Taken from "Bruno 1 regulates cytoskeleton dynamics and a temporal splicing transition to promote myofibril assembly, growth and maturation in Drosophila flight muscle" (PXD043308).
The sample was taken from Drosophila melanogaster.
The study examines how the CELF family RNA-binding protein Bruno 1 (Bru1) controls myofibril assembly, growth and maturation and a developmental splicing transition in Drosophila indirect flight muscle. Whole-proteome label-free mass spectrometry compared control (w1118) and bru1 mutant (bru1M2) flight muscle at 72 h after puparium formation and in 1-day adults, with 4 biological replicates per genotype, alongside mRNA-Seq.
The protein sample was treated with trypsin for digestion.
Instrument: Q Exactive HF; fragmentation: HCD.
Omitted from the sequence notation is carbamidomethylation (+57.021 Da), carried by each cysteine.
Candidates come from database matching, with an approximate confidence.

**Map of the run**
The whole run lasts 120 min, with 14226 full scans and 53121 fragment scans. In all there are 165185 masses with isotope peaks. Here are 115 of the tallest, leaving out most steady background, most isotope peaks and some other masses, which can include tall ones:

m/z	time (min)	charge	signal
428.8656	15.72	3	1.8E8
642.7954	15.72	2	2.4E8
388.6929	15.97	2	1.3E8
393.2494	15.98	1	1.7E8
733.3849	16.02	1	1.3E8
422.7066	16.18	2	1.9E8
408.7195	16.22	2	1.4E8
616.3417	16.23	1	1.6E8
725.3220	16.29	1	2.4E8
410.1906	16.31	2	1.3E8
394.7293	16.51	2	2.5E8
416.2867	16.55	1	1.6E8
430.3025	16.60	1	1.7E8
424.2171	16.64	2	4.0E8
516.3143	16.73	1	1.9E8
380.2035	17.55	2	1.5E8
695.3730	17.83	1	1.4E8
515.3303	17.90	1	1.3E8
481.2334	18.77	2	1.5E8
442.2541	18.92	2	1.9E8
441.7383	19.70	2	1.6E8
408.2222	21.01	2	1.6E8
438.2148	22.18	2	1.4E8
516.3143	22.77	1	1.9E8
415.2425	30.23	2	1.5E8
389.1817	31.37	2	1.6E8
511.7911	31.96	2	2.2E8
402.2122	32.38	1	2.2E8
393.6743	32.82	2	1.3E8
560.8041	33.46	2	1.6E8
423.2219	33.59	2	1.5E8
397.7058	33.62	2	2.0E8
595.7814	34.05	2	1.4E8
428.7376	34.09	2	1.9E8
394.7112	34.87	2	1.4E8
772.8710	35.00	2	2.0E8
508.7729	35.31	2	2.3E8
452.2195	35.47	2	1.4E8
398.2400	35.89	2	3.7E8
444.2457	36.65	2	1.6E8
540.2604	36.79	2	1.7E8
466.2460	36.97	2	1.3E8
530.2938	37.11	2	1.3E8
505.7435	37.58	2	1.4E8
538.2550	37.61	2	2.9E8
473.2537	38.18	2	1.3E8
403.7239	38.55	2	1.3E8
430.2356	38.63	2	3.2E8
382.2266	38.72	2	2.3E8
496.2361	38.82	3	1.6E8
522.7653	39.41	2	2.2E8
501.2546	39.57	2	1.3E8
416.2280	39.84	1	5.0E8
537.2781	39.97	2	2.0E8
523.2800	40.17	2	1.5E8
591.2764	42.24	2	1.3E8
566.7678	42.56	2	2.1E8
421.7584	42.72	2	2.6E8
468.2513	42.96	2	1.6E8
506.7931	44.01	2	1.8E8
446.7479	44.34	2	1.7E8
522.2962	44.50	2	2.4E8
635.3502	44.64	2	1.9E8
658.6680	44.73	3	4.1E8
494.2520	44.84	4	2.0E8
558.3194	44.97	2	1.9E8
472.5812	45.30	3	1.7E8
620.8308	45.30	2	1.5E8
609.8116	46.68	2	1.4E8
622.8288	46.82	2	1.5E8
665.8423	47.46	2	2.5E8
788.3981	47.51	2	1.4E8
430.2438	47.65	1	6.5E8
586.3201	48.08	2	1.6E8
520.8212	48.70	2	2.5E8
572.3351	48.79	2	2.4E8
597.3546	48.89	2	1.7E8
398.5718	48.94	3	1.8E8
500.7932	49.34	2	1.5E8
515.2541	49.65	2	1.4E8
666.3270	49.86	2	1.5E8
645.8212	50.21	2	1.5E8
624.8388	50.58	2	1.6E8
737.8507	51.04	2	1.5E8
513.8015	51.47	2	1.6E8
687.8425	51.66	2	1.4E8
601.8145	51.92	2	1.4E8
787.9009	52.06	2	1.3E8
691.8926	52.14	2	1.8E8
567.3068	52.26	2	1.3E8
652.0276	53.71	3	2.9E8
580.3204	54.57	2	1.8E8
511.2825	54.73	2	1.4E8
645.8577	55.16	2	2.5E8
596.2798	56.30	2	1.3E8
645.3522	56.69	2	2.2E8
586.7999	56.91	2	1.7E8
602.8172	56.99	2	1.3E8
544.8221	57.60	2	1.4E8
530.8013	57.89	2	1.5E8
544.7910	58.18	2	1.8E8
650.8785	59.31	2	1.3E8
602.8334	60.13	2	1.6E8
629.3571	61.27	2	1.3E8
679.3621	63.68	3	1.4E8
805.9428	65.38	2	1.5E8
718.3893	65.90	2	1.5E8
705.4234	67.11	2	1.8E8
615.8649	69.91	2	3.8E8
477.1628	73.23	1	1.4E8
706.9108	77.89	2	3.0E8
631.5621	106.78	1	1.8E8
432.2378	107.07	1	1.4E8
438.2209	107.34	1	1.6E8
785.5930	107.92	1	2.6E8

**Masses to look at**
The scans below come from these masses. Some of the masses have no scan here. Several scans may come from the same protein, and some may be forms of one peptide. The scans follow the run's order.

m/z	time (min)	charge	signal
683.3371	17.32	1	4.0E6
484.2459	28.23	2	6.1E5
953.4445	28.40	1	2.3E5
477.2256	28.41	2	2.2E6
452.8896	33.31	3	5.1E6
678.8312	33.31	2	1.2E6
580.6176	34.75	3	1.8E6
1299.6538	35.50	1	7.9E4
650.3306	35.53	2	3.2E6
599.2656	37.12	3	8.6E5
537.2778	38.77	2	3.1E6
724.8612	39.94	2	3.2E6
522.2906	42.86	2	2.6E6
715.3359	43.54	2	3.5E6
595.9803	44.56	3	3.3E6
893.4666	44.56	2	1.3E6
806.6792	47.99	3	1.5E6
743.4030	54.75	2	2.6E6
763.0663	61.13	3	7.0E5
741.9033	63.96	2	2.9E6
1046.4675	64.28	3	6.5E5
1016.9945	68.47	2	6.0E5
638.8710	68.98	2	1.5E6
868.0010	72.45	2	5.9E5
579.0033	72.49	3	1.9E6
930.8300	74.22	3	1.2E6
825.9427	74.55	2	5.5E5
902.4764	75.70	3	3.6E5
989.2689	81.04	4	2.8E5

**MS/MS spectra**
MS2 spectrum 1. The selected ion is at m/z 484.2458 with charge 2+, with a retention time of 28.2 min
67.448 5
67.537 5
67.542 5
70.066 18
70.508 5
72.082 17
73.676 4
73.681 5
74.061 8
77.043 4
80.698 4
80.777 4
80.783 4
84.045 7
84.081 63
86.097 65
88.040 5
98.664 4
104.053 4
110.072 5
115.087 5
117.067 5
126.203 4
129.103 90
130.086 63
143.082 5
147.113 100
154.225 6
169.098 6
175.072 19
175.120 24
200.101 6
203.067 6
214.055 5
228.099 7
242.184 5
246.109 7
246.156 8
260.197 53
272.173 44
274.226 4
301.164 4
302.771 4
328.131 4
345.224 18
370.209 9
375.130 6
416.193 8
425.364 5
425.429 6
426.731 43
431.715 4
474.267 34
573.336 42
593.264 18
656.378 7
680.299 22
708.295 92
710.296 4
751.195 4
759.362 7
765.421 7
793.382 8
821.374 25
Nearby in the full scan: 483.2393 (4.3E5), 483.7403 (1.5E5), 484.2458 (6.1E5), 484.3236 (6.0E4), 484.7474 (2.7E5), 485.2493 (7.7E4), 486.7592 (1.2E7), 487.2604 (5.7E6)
Leading candidate: DSGRYELK
ID confidence: 70%
Not ruled out: none of these, probability 30%
Labelled peaks: 84.045 immonium E-H2O; 84.081 immonium K-NH3; 86.097 immonium L/I; 88.040 a1; 129.103 y1-H2O; 130.086 y1-NH3; 147.113 y1; 175.072 a2; 203.067 b2; 242.184 y2-H2O; 260.197 y2; 301.164 int SGR; 416.193 b4; 426.731 y7^2; 680.299 a6; 708.295 b6; 765.421 y6; 793.382 a7; 821.374 b7
Another precursor seems to contribute: SGTM[Oxidation]VEVAR/2 at m/z 483.24, with 175.120 y1; 246.109 b3; 246.156 y2; 345.224 y3; 474.267 y4; 573.336 y5

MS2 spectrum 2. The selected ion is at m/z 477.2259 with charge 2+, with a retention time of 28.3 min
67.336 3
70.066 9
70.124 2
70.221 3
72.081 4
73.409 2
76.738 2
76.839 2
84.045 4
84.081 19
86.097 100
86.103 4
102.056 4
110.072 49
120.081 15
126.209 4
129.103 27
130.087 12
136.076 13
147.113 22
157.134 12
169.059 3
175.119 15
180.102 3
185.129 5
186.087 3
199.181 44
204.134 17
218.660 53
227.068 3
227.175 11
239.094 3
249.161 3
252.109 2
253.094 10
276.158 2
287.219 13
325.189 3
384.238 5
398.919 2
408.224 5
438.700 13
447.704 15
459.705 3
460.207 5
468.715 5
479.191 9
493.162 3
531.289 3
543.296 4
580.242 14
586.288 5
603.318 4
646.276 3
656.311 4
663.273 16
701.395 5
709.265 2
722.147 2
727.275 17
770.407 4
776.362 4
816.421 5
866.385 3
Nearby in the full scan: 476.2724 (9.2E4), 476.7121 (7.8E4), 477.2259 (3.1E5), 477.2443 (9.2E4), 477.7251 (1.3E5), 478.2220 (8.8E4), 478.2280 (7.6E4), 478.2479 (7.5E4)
Leading candidate: LLM[Oxidation]TCDGK
ID confidence: 99%
Labelled peaks: 84.081 immonium K-NH3; 86.097 immonium L/I; 129.103 y1-H2O; 130.087 y1-NH3; 147.113 y1; 199.181 a2; 204.134 y2; 227.175 b2; 468.715 prec-NH3^2; 479.191 y4; 580.242 y5; 663.273 y6-CH4SO; 709.265 y6-H2O; 727.275 y6; 776.362 y7-CH4SO

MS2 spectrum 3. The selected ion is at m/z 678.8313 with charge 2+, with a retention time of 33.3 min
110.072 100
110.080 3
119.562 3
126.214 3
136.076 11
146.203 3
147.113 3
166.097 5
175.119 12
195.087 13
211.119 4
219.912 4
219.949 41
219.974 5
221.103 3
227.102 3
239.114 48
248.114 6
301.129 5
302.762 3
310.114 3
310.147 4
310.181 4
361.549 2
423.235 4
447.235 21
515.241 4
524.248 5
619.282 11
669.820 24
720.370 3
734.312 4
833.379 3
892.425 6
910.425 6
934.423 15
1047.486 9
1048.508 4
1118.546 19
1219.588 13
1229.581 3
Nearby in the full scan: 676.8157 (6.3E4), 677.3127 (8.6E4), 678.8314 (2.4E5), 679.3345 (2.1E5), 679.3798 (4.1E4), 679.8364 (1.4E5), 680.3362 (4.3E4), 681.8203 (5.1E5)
Leading candidate: HTAITVDGDHYK
ID confidence: 99%
Labelled peaks: 110.072 immonium H; 136.076 immonium Y; 147.113 y1; 211.119 a2; 221.103 b2-H2O; 239.114 b2; 301.129 int HY; 310.114 int GDH; 310.147 b3; 310.181 y2; 423.235 b4; 447.235 y3; 515.241 b10-H2O^2; 524.248 b10^2; 619.282 y5; 669.820 prec-H2O^2; 720.370 b7-H2O; 734.312 y6; 833.379 y7; 892.425 b9-H2O; 910.425 b9; 934.423 y8; 1047.486 b10; 1118.546 y10; 1219.588 y11

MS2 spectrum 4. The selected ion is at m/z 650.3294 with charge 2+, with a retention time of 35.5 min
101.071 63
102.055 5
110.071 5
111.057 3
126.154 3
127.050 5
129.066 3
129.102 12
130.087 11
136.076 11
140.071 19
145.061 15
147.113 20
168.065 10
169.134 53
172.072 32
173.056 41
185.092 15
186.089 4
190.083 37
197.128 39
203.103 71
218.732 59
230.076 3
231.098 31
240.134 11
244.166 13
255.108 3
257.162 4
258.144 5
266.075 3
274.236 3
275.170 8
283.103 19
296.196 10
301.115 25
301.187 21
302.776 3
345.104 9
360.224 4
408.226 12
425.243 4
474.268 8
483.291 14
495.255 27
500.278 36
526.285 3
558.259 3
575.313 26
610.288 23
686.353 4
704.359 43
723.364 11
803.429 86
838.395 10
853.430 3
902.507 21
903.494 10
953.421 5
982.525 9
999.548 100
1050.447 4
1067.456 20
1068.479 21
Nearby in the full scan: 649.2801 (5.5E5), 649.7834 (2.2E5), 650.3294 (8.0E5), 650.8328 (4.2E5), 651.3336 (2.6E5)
Leading candidate: DGQPVVETNNVK
ID confidence: 99%
Labelled peaks: 101.071 immonium Q; 102.055 immonium E; 129.102 y1-H2O; 130.087 y1-NH3; 145.061 a2; 147.113 y1; 173.056 b2; 283.103 b3-H2O; 296.196 int PVV; 301.115 b3; 360.224 y3; 425.243 int PVVE; 474.268 y4; 500.278 y9^2; 526.285 int PVVET; 575.313 y5; 686.353 y6-H2O; 704.359 y6; 803.429 y7; 982.525 y9-NH3; 999.548 y9
Another precursor seems to contribute: TENDDIDGYQK/2 at m/z 649.28, with 231.098 b2; 275.170 y2; 495.255 y4; 610.288 y5; 723.364 y6; 838.395 y7; 953.421 y8

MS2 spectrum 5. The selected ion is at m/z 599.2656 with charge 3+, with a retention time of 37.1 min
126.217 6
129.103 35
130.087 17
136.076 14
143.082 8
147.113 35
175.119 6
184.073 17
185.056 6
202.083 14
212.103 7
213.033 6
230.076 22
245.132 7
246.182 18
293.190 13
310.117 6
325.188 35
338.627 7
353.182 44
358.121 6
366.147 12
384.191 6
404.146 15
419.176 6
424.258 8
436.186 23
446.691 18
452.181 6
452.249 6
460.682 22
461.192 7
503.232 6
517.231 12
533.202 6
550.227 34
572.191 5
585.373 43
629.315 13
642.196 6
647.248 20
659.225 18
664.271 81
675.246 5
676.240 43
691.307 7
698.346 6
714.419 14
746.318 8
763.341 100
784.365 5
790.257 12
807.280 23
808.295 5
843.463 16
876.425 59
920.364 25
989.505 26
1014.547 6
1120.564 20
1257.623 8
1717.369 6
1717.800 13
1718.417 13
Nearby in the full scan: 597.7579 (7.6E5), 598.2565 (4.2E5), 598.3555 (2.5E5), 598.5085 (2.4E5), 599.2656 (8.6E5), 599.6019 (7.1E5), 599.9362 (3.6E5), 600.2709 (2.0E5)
Leading candidate: NDGDHHMLIVNNCEK
ID confidence: 99%
Labelled peaks: 129.103 y1-H2O; 130.087 y1-NH3; 147.113 y1; 202.083 a2; 230.076 b2; 245.132 int ML; 310.117 int GDH; 338.627 b6^2; 404.146 b7^2; 436.186 y3; 452.181 b8-NH3^2; 460.682 b8^2; 517.231 b9^2; 533.202 y4-NH3; 550.227 y4; 629.315 y10^2; 647.248 y5-NH3; 659.225 b6-NH3; 664.271 y5; 676.240 b6; 746.318 y6-NH3; 763.341 y6; 790.257 b7-NH3; 807.280 b7; 876.425 y7; 920.364 b8; 989.505 y8; 1120.564 y9; 1257.623 y10

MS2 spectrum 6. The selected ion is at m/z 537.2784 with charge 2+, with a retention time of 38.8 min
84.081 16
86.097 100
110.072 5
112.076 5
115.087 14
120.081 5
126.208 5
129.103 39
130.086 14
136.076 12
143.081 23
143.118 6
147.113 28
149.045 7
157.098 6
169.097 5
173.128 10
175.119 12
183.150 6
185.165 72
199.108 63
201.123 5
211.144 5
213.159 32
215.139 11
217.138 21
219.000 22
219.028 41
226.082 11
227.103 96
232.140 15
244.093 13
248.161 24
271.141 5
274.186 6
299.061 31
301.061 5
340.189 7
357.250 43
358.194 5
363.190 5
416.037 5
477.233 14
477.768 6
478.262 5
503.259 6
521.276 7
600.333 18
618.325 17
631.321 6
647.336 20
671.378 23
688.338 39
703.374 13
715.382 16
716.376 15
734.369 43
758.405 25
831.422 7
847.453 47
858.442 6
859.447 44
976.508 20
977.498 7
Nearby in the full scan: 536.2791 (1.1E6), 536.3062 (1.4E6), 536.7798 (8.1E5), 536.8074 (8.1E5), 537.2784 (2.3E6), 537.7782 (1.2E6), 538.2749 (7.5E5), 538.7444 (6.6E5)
Leading candidate: PEISGLNDTK
ID confidence: 99%
Labelled peaks: 84.081 immonium K-NH3; 86.097 immonium L/I; 129.103 y1-H2O; 130.086 y1-NH3; 147.113 y1; 199.108 a2; 227.103 b2; 248.161 y2; 340.189 b3; 363.190 y3; 477.233 y4; 647.336 y6; 734.369 y7; 847.453 y8

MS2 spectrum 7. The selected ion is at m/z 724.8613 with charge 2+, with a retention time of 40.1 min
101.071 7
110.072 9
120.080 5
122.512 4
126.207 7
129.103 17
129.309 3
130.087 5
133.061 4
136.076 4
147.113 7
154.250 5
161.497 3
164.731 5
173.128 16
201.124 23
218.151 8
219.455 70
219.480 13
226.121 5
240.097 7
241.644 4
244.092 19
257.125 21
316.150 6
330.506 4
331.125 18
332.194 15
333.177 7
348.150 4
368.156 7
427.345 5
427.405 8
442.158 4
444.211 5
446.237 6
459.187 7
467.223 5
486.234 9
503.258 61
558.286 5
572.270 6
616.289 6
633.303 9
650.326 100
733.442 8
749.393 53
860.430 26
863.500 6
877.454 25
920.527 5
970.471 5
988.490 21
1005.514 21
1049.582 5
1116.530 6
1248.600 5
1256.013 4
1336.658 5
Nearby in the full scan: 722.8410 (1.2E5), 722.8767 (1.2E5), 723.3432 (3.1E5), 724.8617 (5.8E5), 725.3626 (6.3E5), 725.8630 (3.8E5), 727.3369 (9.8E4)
Leading candidate: ISDQQQVFGNNAK
ID confidence: 99%
Labelled peaks: 101.071 immonium Q; 120.080 immonium F; 129.103 y1-H2O; 130.087 y1-NH3; 147.113 y1; 173.128 a2; 201.124 b2; 218.151 y2; 244.092 int DQ; 257.125 int QQ; 316.150 b3; 331.125 int SDQ; 332.194 y3; 444.211 b4; 446.237 y4; 459.187 int SDQQ; 486.234 y5-NH3; 503.258 y5; 572.270 b5; 616.289 y11-NH3^2; 633.303 y6-NH3; 650.326 y6; 749.393 y7; 860.430 y8-NH3; 877.454 y8; 988.490 y9-NH3; 1005.514 y9; 1248.600 y11

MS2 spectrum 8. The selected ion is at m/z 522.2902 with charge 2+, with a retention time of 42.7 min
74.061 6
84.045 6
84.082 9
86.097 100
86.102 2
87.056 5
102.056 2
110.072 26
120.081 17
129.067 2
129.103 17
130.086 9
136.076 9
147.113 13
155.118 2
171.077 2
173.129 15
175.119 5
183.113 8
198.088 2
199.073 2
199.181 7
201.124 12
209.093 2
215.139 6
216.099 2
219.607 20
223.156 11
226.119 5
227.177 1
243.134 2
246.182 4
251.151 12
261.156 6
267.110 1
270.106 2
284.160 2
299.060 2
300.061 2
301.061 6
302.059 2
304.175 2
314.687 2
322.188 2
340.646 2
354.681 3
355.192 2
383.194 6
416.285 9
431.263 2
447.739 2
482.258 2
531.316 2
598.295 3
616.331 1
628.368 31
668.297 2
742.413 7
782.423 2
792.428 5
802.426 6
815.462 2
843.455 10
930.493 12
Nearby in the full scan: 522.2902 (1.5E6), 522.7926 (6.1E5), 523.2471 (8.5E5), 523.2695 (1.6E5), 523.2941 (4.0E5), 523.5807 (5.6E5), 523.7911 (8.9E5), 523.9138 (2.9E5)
Leading candidate: ISTNPDGLVK
ID confidence: 99%
Labelled peaks: 74.061 immonium T; 84.082 immonium K-NH3; 86.097 immonium L/I; 87.056 immonium N; 129.103 y1-H2O; 130.086 y1-NH3; 147.113 y1; 173.129 a2; 183.113 b2-H2O; 198.088 int TN-H2O; 201.124 b2; 216.099 int TN; 246.182 y2; 284.160 b3-H2O; 314.687 y6^2; 383.194 int PDGL; 416.285 y4; 531.316 y5; 628.368 y6; 668.297 b7-NH3; 742.413 y7; 843.455 y8; 930.493 y9

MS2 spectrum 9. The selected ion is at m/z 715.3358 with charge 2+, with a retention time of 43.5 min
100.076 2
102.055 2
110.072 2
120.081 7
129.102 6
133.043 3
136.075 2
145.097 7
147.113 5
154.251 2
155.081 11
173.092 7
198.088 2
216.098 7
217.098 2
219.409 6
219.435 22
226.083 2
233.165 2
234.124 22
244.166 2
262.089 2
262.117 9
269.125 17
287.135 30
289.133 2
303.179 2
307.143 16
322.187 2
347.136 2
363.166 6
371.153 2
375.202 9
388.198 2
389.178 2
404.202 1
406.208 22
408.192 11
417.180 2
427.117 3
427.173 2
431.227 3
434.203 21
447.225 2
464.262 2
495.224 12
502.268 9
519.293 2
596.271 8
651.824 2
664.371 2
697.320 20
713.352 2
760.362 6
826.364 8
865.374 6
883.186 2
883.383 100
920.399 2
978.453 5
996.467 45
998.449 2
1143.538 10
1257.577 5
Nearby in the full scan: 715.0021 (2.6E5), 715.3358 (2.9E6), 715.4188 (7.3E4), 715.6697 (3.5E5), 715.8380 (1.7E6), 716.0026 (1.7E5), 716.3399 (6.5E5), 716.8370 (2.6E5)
Leading candidate: ATNFIGETTSTCK
ID confidence: 99%
Labelled peaks: 102.055 immonium E; 120.081 immonium F; 129.102 y1-H2O; 133.043 immonium C(cam); 145.097 a2; 147.113 y1; 155.081 b2-H2O; 173.092 b2; 198.088 int TN-H2O; 216.098 int TN; 234.124 int NF-CO; 262.117 int NF; 269.125 b3-H2O; 287.135 b3; 289.133 y2-H2O; 307.143 y2; 363.166 int TNF; 375.202 int NFI; 406.208 a4; 408.192 y3; 417.180 b4-NH3; 434.203 b4; 447.225 int FIGE; 495.224 y4; 596.271 y5; 697.320 y6; 826.364 y7; 865.374 y8-H2O; 883.383 y8; 978.453 y9-H2O; 996.467 y9; 1143.538 y10; 1257.577 y11

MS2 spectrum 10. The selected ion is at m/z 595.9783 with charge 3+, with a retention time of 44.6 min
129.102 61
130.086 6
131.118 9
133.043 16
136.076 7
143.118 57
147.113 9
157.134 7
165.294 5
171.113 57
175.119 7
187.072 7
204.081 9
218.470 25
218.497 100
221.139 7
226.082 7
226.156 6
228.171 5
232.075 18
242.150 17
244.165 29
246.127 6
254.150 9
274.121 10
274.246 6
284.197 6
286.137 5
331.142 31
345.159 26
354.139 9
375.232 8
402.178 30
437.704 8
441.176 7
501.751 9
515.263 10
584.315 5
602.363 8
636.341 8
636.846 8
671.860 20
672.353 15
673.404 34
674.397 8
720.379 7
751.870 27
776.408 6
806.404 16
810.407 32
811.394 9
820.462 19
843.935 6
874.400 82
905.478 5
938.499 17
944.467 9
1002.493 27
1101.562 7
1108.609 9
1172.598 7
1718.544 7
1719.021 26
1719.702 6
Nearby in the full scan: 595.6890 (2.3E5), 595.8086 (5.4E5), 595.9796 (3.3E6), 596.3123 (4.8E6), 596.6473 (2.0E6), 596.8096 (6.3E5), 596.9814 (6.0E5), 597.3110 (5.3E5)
Leading candidate: VALCAVAVKPEEM[Oxidation]QPK
ID confidence: 99%
Labelled peaks: 129.102 y1-H2O; 130.086 y1-NH3; 133.043 immonium C(cam); 143.118 a2; 147.113 y1; 171.113 b2; 226.156 y2-H2O; 242.150 int AVA; 244.165 y2; 284.197 b3; 331.142 int CAV; 345.159 int ALC; 437.704 y7^2; 501.751 y8^2; 515.263 b5; 636.341 y11^2; 636.846 y11^2 isotope; 671.860 y12^2; 751.870 y13^2; 843.935 y15^2; 874.400 y7; 938.499 y8-CH4SO; 1002.493 y8; 1101.562 y9; 1108.609 y10-CH4SO; 1172.598 y10

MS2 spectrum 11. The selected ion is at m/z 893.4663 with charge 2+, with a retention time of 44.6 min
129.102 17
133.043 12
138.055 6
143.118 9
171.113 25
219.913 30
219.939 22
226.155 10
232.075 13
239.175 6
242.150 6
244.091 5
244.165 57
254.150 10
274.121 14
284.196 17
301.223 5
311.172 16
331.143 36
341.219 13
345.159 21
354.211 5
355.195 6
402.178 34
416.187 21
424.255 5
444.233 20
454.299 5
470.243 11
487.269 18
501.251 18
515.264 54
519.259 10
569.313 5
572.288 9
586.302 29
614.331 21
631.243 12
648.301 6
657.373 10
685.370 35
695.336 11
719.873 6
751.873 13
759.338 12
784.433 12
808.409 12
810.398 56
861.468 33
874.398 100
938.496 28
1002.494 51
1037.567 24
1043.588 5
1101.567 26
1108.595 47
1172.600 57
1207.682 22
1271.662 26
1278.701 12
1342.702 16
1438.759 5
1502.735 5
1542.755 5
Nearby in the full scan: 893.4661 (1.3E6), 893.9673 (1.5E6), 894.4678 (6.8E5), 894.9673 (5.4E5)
The same neutral mass as scan 10, at another charge and at about the same time. Shared peaks include scan 10's b3, b5, y2, y7, y8, y9, y10 and y13^2.
Leading candidate: VALCAVAVKPEEM[Oxidation]QPK
ID confidence: 99%
Labelled peaks: 129.102 y1-H2O; 133.043 immonium C(cam); 143.118 a2; 171.113 b2; 226.155 y2-H2O; 232.075 int CA; 242.150 int AVA; 244.165 y2; 274.121 int LC; 284.196 b3; 331.143 int CAV; 341.219 int AVAV; 345.159 int ALC; 354.211 y3-H2O; 355.195 y3-NH3; 402.178 int CAVA; 444.233 b4; 487.269 a5; 501.251 y4-H2O; 515.264 b5; 519.259 y4; 614.331 b6; 631.243 int PEEM[Oxidation]Q; 648.301 y5; 657.373 a7; 685.370 b7; 719.873 y13-CH4SO^2; 751.873 y13^2; 759.338 y6-H2O; 784.433 b8; 808.409 y14^2; 810.398 y7-CH4SO; 861.468 prec-CH4SO^2; 874.398 y7; 938.496 y8-CH4SO; 1002.494 y8; 1037.567 y9-CH4SO; 1101.567 y9; 1108.595 y10-CH4SO; 1172.600 y10; 1271.662 y11; 1278.701 y12-CH4SO; 1342.702 y12; 1502.735 y13; 1542.755 b14

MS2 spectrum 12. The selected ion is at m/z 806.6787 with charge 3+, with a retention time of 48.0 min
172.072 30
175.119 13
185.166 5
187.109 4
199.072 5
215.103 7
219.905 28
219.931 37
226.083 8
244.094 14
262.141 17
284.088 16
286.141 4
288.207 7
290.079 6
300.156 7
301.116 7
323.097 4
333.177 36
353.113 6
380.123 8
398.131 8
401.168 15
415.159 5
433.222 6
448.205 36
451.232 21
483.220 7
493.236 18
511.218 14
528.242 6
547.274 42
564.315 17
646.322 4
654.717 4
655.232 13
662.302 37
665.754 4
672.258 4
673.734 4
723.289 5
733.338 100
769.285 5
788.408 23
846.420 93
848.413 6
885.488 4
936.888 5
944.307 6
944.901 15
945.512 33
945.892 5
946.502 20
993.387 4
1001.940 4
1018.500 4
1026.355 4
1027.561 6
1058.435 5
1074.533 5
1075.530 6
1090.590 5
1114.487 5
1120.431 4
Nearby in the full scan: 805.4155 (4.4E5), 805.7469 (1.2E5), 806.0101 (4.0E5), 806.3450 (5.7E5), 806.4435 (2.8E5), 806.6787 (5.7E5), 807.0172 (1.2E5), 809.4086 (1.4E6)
Leading candidate: GNENLCNHENCEVIADVDADK with an M+2 precursor
ID confidence: 98%
Labelled peaks: 172.072 b2; 187.109 int DV-CO; 215.103 int DV; 226.083 int NE-H2O; 244.094 int NE; 262.141 y2; 284.088 b3-NH3; 286.141 int ADV; 300.156 int IAD; 301.116 b3; 333.177 y3; 398.131 b4-NH3; 401.168 int ADVD; 415.159 b4; 448.205 y4; 511.218 b5-NH3; 528.242 b5; 547.274 y5; 662.302 y6; 733.338 y7; 846.420 y8; 944.901 y16^2; 1074.533 y10; 1075.530 y10 isotope

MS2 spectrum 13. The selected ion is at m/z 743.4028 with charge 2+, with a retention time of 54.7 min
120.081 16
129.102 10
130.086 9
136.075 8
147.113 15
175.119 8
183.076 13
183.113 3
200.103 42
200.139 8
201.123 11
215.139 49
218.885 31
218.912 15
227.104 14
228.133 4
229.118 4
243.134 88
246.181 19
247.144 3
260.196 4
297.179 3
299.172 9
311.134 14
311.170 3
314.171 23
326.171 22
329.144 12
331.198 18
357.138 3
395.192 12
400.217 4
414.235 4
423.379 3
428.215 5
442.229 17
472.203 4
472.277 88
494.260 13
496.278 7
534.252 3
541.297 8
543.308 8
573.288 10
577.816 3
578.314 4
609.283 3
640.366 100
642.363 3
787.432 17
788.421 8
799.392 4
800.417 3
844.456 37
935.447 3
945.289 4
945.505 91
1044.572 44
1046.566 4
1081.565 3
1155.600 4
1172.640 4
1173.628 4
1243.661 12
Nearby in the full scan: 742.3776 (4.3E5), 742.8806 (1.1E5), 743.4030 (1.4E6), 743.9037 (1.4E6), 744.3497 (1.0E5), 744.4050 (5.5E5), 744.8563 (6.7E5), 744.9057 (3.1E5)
Leading candidate: LEAQVTGFPAPEVK
ID confidence: 99%
Labelled peaks: 120.081 immonium F; 129.102 y1-H2O; 130.086 y1-NH3; 147.113 y1; 183.113 int VT-H2O; 200.103 int AQ; 200.139 int QV-CO; 201.123 int VT; 215.139 a2; 227.104 int PE; 228.133 int QV; 229.118 int EV; 243.134 b2; 246.181 y2; 299.172 int AQV; 311.134 int EAQ-H2O; 314.171 b3; 326.171 int PEV; 329.144 int EAQ; 395.192 int PAPE; 400.217 int AQVT; 414.235 a4; 428.215 int EAQV; 442.229 b4; 472.277 y4; 494.260 int PAPEV; 541.297 b5; 543.308 y5; 577.816 y11-H2O^2; 578.314 y11-H2O^2 isotope; 640.366 y6; 787.432 y7; 844.456 y8; 945.505 y9; 1044.572 y10; 1155.600 y11-NH3; 1172.640 y11; 1243.661 y12

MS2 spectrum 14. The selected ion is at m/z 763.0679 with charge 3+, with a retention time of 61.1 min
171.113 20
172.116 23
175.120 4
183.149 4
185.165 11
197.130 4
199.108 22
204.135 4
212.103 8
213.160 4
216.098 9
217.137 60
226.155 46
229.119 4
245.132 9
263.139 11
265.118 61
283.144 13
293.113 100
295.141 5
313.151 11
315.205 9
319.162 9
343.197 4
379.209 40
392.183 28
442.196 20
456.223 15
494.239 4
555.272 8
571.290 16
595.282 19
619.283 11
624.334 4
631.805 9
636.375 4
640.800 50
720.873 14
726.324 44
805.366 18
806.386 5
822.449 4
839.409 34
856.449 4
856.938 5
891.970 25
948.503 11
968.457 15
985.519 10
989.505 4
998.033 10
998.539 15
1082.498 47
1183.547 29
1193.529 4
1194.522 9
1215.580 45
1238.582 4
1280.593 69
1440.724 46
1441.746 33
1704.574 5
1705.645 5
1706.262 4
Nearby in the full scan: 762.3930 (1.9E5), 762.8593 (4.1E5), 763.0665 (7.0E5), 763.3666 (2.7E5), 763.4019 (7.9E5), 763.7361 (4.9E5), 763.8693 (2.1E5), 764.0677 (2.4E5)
Leading candidate: YEVIATGIPKPEAIWYHDGK
ID confidence: 99%
Labelled peaks: 204.135 y2; 265.118 a2; 293.113 b2; 319.162 y3; 343.197 int IATG; 392.183 b3; 456.223 y4; 619.283 y5; 636.375 int PKPEAI; 720.873 y12^2; 805.366 y6; 856.449 y15^2; 891.970 y16^2; 948.503 y17^2; 998.033 y18^2; 998.539 y18^2 isotope; 1215.580 y10; 1440.724 y12

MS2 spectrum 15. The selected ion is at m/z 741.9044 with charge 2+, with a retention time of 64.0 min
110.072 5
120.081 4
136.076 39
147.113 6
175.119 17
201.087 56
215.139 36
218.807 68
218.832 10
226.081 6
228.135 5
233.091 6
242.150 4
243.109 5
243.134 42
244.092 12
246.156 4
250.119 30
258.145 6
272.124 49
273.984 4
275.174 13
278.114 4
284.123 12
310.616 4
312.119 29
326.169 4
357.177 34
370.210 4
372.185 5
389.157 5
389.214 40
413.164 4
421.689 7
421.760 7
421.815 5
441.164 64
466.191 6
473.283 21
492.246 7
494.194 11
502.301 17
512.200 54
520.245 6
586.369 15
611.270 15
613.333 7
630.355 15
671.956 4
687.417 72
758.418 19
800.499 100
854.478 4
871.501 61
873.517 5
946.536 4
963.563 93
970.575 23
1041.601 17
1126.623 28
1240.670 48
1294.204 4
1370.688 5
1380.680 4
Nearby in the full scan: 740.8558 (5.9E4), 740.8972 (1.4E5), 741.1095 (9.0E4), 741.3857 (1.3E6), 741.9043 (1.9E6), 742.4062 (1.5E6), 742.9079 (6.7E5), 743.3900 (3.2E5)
Leading candidate: IENYYLTLNLAR
ID confidence: 99%
Labelled peaks: 136.076 immonium Y; 175.119 y1; 215.139 a2; 226.081 int EN-H2O; 228.135 int LN; 243.134 b2; 244.092 int EN; 246.156 y2; 250.119 int NY-CO; 278.114 int NY; 357.177 b3; 473.283 y4; 492.246 a4; 520.245 b4; 586.369 y5; 687.417 y6; 800.499 y7; 946.536 y8-NH3; 963.563 y8; 1126.623 y9; 1240.670 y10

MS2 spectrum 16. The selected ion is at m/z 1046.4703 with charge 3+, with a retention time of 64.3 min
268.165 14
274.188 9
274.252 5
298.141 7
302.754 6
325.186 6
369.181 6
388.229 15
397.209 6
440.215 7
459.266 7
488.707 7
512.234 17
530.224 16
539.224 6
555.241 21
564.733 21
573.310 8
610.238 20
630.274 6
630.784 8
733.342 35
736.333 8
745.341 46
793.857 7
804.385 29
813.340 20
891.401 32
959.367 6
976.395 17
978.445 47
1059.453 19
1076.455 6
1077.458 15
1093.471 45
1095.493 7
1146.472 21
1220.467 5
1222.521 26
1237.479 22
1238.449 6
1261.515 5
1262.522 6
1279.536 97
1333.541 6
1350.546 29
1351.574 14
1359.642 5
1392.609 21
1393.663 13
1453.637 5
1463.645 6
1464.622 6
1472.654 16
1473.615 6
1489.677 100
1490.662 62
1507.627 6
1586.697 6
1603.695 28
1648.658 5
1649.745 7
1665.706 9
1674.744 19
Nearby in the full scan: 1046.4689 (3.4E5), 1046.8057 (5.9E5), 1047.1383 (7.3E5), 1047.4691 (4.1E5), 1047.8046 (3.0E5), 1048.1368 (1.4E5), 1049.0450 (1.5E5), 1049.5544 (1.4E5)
Leading candidate: PAEAADSGNYTCLLANPLGEDSSACNANVR
ID confidence: 99%
Labelled peaks: 268.165 int PLG; 274.188 y2; 298.141 b3; 325.186 int NPL; 369.181 b4; 388.229 y3; 397.209 int PLGE; 440.215 b5; 459.266 y4; 512.234 int PLGED; 555.241 b6; 573.310 y5; 733.342 y6; 736.333 y14-H2O^2; 745.341 y14^2; 793.857 y15-NH3^2; 804.385 y7; 813.340 b9; 891.401 y8; 959.367 b10-NH3; 976.395 b10; 978.445 y9; 1059.453 b11-H2O; 1076.455 y10-NH3; 1077.458 b11; 1093.471 y10; 1220.467 b12-NH3; 1222.521 y11; 1237.479 b12; 1261.515 y12-H2O; 1262.522 y12-NH3; 1279.536 y12; 1333.541 b13-NH3; 1350.546 b13; 1392.609 y13; 1463.645 b14; 1472.654 y14-NH3; 1489.677 y14; 1586.697 y15-NH3; 1603.695 y15; 1674.744 y16

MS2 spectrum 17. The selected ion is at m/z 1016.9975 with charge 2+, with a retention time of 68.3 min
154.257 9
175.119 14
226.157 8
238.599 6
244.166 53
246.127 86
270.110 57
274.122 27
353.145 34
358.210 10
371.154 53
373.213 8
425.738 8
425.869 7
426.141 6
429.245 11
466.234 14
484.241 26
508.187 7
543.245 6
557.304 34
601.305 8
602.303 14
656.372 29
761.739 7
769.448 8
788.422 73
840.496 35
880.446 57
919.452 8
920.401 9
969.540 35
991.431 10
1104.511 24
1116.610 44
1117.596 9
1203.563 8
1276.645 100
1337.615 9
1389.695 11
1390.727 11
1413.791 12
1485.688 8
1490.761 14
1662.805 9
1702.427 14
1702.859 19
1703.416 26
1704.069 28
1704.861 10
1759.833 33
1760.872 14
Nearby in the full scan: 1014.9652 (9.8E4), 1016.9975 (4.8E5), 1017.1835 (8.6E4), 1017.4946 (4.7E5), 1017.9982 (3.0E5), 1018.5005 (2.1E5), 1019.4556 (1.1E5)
Leading candidate: CLPGDTICFEALVQANPK
ID confidence: 99%
Labelled peaks: 226.157 y2-H2O; 244.166 y2; 246.127 a2; 270.110 int PGD; 274.122 b2; 358.210 y3; 371.154 int PGDT; 429.245 y4; 484.241 int PGDTI; 508.187 int CFEA; 557.304 y5; 656.372 y6; 769.448 y7; 840.496 y8; 880.446 y16^2; 969.540 y9; 1116.610 y10; 1276.645 y11; 1389.695 y12; 1490.761 y13; 1662.805 y15; 1759.833 y16

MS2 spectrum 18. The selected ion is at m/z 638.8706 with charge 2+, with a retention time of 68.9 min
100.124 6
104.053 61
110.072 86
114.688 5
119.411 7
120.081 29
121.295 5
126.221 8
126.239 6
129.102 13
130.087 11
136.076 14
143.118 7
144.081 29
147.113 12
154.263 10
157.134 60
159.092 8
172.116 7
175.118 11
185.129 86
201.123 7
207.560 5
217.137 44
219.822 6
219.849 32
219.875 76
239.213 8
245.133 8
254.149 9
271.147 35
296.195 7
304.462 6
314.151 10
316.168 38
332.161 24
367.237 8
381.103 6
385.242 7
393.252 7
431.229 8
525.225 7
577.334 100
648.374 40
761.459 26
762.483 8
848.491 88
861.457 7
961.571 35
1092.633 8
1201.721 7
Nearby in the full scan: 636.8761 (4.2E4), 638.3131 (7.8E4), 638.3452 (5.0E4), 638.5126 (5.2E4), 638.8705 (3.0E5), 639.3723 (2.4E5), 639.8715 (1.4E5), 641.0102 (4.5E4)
Leading candidate: LAMLSLAPSFVK
ID confidence: 99%
Labelled peaks: 104.053 immonium M; 120.081 immonium F; 129.102 y1-H2O; 130.087 y1-NH3; 147.113 y1; 157.134 a2; 185.129 b2; 201.123 int LS; 217.137 int ML-CO; 245.133 int ML; 314.151 int PSF-H2O; 316.168 b3; 332.161 int PSF; 385.242 int LSLA; 393.252 y3; 431.229 int PSFV; 577.334 y5; 648.374 y6; 761.459 y7; 848.491 y8; 961.571 y9; 1092.633 y10

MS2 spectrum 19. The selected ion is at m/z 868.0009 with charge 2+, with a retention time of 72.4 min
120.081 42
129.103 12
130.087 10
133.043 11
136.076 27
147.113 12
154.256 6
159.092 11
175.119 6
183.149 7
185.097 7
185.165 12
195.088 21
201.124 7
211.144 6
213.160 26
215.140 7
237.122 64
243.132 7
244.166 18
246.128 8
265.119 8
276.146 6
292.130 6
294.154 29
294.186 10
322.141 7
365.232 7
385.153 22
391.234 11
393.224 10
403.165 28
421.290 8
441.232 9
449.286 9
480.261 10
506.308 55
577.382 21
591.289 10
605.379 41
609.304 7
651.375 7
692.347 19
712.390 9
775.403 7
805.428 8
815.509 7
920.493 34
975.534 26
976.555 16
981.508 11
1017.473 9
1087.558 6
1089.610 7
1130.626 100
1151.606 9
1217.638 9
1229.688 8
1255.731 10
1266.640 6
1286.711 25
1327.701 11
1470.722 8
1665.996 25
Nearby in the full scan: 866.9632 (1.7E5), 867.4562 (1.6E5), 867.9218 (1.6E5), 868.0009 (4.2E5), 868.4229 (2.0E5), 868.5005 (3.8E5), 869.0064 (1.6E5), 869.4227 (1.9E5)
Leading candidate: VLVHGVPLPTIEWFK
ID confidence: 99%
Labelled peaks: 120.081 immonium F; 129.103 y1-H2O; 130.087 y1-NH3; 147.113 y1; 159.092 immonium W; 183.149 int PL-CO; 185.165 a2; 195.088 int HG; 211.144 int PL; 213.160 b2; 215.140 int TI; 243.132 int IE; 294.154 int VHG; 294.186 y2; 393.224 int VHGV; 421.290 a4; 441.232 int PTIE; 449.286 b4; 480.261 y3; 506.308 b5; 577.382 a6; 591.289 y4-H2O; 605.379 b6; 609.304 y4; 651.375 int PLPTIE; 712.390 y12^2; 805.428 y6-H2O; 815.509 b8; 920.493 y7; 1130.626 y9; 1229.688 y10; 1255.731 b12; 1286.711 y11
Another precursor seems to contribute: TYGFDGLDLAYQFPK/2 at m/z 867.92, with 244.166 y2; 265.119 b2; 322.141 b3; 391.234 y3; 981.508 y8; 1151.606 y10; 1266.640 y11; 1470.722 y13

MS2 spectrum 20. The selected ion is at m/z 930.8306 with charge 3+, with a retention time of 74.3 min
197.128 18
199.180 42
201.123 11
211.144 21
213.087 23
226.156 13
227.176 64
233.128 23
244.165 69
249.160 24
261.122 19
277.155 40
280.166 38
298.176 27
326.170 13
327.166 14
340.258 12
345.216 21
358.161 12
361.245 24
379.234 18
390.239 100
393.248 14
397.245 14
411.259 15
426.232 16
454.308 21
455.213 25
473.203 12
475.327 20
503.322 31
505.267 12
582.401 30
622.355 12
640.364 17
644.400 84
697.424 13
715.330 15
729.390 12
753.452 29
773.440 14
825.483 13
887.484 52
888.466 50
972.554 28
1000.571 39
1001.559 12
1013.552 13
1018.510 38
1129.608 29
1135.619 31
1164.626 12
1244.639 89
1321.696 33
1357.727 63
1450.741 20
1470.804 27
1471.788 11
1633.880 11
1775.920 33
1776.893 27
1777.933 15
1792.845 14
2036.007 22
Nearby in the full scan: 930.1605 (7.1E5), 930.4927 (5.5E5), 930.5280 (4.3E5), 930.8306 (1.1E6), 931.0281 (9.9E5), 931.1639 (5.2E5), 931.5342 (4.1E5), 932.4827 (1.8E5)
Leading candidate: IPVTVSGVPYPDLEWYFQDKPIPK with an M+2 precursor
ID confidence: 99%
Labelled peaks: 211.144 b2; 226.156 y2-H2O; 244.165 y2; 280.166 int PVT-H2O; 298.176 int PVT; 326.170 int PDL; 358.161 int DLE; 393.248 b4-H2O; 397.245 int PVTV; 411.259 b4; 454.308 y4; 455.213 int PDLE; 473.203 int PYPD; 582.401 y5; 697.424 y6; 715.330 int PYPDLE; 753.452 b8; 825.483 y7; 888.466 y14^2; 972.554 y8; 1013.552 b10; 1018.510 y16^2; 1135.619 y9; 1321.696 y10; 1450.741 y11; 1775.920 y14; 2036.007 y16

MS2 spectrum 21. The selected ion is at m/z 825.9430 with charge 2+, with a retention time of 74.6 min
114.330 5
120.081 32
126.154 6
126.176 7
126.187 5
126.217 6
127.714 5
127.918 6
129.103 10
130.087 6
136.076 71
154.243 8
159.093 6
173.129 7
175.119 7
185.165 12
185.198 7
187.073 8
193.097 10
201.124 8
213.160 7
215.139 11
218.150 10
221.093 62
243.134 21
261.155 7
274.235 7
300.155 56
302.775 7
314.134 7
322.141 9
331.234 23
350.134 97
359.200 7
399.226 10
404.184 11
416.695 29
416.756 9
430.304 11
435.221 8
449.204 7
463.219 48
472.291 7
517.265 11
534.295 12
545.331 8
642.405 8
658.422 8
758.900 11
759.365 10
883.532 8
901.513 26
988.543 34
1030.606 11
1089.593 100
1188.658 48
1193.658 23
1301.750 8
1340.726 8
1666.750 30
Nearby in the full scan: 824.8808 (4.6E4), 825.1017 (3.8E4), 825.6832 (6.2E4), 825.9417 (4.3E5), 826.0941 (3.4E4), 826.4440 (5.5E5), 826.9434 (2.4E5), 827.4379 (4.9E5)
Leading candidate: YGELVTSGWIDVLAK
ID confidence: 99%
Labelled peaks: 129.103 y1-H2O; 130.087 y1-NH3; 136.076 immonium Y; 159.093 immonium W; 185.165 int LV-CO; 187.073 int GE; 193.097 a2; 201.124 y2-NH3; 213.160 int LV; 215.139 int EL-CO; 218.150 y2; 221.093 b2; 243.134 int EL; 300.155 int GEL; 322.141 a3; 331.234 y3; 350.134 b3; 399.226 int GELV; 430.304 y4; 463.219 b4; 545.331 y5; 658.422 y6; 901.513 y8; 988.543 y9; 1089.593 y10; 1188.658 y11; 1301.750 y12

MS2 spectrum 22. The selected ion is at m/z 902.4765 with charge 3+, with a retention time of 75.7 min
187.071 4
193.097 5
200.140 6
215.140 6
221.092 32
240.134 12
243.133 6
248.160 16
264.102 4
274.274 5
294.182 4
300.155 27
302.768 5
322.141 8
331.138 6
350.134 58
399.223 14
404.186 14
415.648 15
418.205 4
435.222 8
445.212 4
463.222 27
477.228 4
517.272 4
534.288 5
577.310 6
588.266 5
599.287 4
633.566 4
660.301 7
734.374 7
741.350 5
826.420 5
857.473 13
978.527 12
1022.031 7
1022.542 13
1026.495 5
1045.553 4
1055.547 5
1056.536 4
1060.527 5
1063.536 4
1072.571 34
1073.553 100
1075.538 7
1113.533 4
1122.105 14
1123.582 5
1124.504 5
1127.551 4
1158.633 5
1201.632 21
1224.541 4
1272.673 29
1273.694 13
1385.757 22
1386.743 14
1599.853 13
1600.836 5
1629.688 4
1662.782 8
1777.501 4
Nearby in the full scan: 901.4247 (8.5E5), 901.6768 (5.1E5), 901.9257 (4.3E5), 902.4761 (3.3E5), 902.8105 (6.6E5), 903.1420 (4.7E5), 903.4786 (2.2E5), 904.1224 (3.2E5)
Relative to scan 21, the neutral mass is about 1054.54 Da heavier. Recurring here: scan 21's b2, b3 and b4. Shifted by that mass: that scan's y2 to 1272.673 (y12 here), y3 to 1385.757 (y13 here), y5 to 1599.853 (y15 here).
Leading candidate: YGELVTSGWIDVLAKPEISGLNDTK
ID confidence: 99%
Labelled peaks: 187.071 int GE; 193.097 a2; 200.140 int AK; 215.140 int EL-CO; 221.092 b2; 243.133 int EL; 248.160 y2; 300.155 int GEL; 322.141 a3; 331.138 int SGW; 350.134 b3; 399.223 int GELV; 435.222 a4; 445.212 b4-H2O; 463.222 b4; 477.228 y4; 734.374 y7; 978.527 y18^2; 1022.031 y19^2; 1022.542 y19^2 isotope; 1055.547 y10-H2O; 1056.536 y10-NH3; 1072.571 y20^2; 1073.553 y10; 1122.105 y21^2; 1201.632 y11; 1272.673 y12; 1385.757 y13; 1599.853 y15

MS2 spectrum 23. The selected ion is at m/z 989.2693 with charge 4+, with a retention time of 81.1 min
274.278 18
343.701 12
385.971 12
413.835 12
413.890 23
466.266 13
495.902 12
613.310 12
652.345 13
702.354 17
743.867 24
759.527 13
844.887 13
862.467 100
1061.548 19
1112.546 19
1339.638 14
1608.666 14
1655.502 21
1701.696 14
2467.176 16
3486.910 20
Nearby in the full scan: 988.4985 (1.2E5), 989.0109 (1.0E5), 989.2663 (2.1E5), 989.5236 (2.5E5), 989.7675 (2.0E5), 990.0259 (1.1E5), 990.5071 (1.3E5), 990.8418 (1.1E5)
Leading candidate: DGM[Oxidation]LLRPSPEINFINSPNGQIGLIIDAAQPLDAGVYK with an M+1 precursor
ID confidence: 45%
Not ruled out: DGM[Oxidation]LLRPSPEINFINSPN[Deamidated]GQIGLIIDAAQPLDAGVYK, probability 10%; none of these, probability 45%
Deamidation and a 13C precursor both add about 1 Da.
Labelled peaks for the leading candidate: 466.266 y4; 613.310 b11^2; 702.354 b6; 743.867 b13^2; 862.467 y8; 1061.548 y10; 1112.546 b10; 1339.638 b12

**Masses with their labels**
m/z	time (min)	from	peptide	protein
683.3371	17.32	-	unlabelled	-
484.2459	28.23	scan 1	DSGRYELK (uncertain)	Obsc, if the peptide is right
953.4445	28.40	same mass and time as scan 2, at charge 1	LLM[Oxidation]TCDGK	Obsc
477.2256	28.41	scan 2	LLM[Oxidation]TCDGK	Obsc
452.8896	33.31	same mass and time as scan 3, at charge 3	HTAITVDGDHYK	Obsc
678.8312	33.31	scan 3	HTAITVDGDHYK	Obsc
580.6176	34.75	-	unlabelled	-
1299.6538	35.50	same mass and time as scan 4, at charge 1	DGQPVVETNNVK	Obsc
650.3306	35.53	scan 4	DGQPVVETNNVK	Obsc
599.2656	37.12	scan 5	NDGDHHMLIVNNCEK	Obsc
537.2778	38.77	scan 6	PEISGLNDTK	Obsc
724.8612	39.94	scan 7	ISDQQQVFGNNAK	Obsc
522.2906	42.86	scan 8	ISTNPDGLVK	Obsc
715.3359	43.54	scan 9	ATNFIGETTSTCK	Obsc
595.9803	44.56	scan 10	VALCAVAVKPEEM[Oxidation]QPK	Obsc
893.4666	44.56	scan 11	VALCAVAVKPEEM[Oxidation]QPK	Obsc
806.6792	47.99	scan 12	GNENLCNHENCEVIADVDADK with an M+2 precursor	Obsc
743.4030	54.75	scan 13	LEAQVTGFPAPEVK	Obsc
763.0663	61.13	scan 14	YEVIATGIPKPEAIWYHDGK	Obsc
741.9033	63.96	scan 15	IENYYLTLNLAR	Obsc
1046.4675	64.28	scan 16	PAEAADSGNYTCLLANPLGEDSSACNANVR	Obsc
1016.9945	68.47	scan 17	CLPGDTICFEALVQANPK	Obsc
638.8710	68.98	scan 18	LAMLSLAPSFVK	Obsc
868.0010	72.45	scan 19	VLVHGVPLPTIEWFK	Obsc
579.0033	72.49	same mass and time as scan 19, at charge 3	VLVHGVPLPTIEWFK	Obsc
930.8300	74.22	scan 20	IPVTVSGVPYPDLEWYFQDKPIPK with an M+2 precursor	Obsc
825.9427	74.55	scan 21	YGELVTSGWIDVLAK	Obsc
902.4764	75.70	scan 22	YGELVTSGWIDVLAKPEISGLNDTK	Obsc
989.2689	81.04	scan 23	DGM[Oxidation]LLRPSPEINFINSPNGQIGLIIDAAQPLDAGVYK with an M+1 precursor (only a guess)	Obsc, if the peptide is right

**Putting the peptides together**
- Scans 2, 3, 4, 5, 6, 7, 8, 9, 10, 11, 12, 13, 14, 15, 16, 17, 18, 19, 20, 21 and 22: 20 peptides of Protein Obscurin (Obsc, A8DYP0). These scans cover residues 1749-1760, 1771-1783, 1835-1854, 1861-1872, 1952-1963, 2003-2045, 2053-2073, 2134-2148, 2213-2224, 2269-2278, 2304-2319, 2337-2350, 2565-2572, 2580-2609, 2621-2657 and 2665-2679 of its 4218 residues. Scans 1 and 23 may belong here too.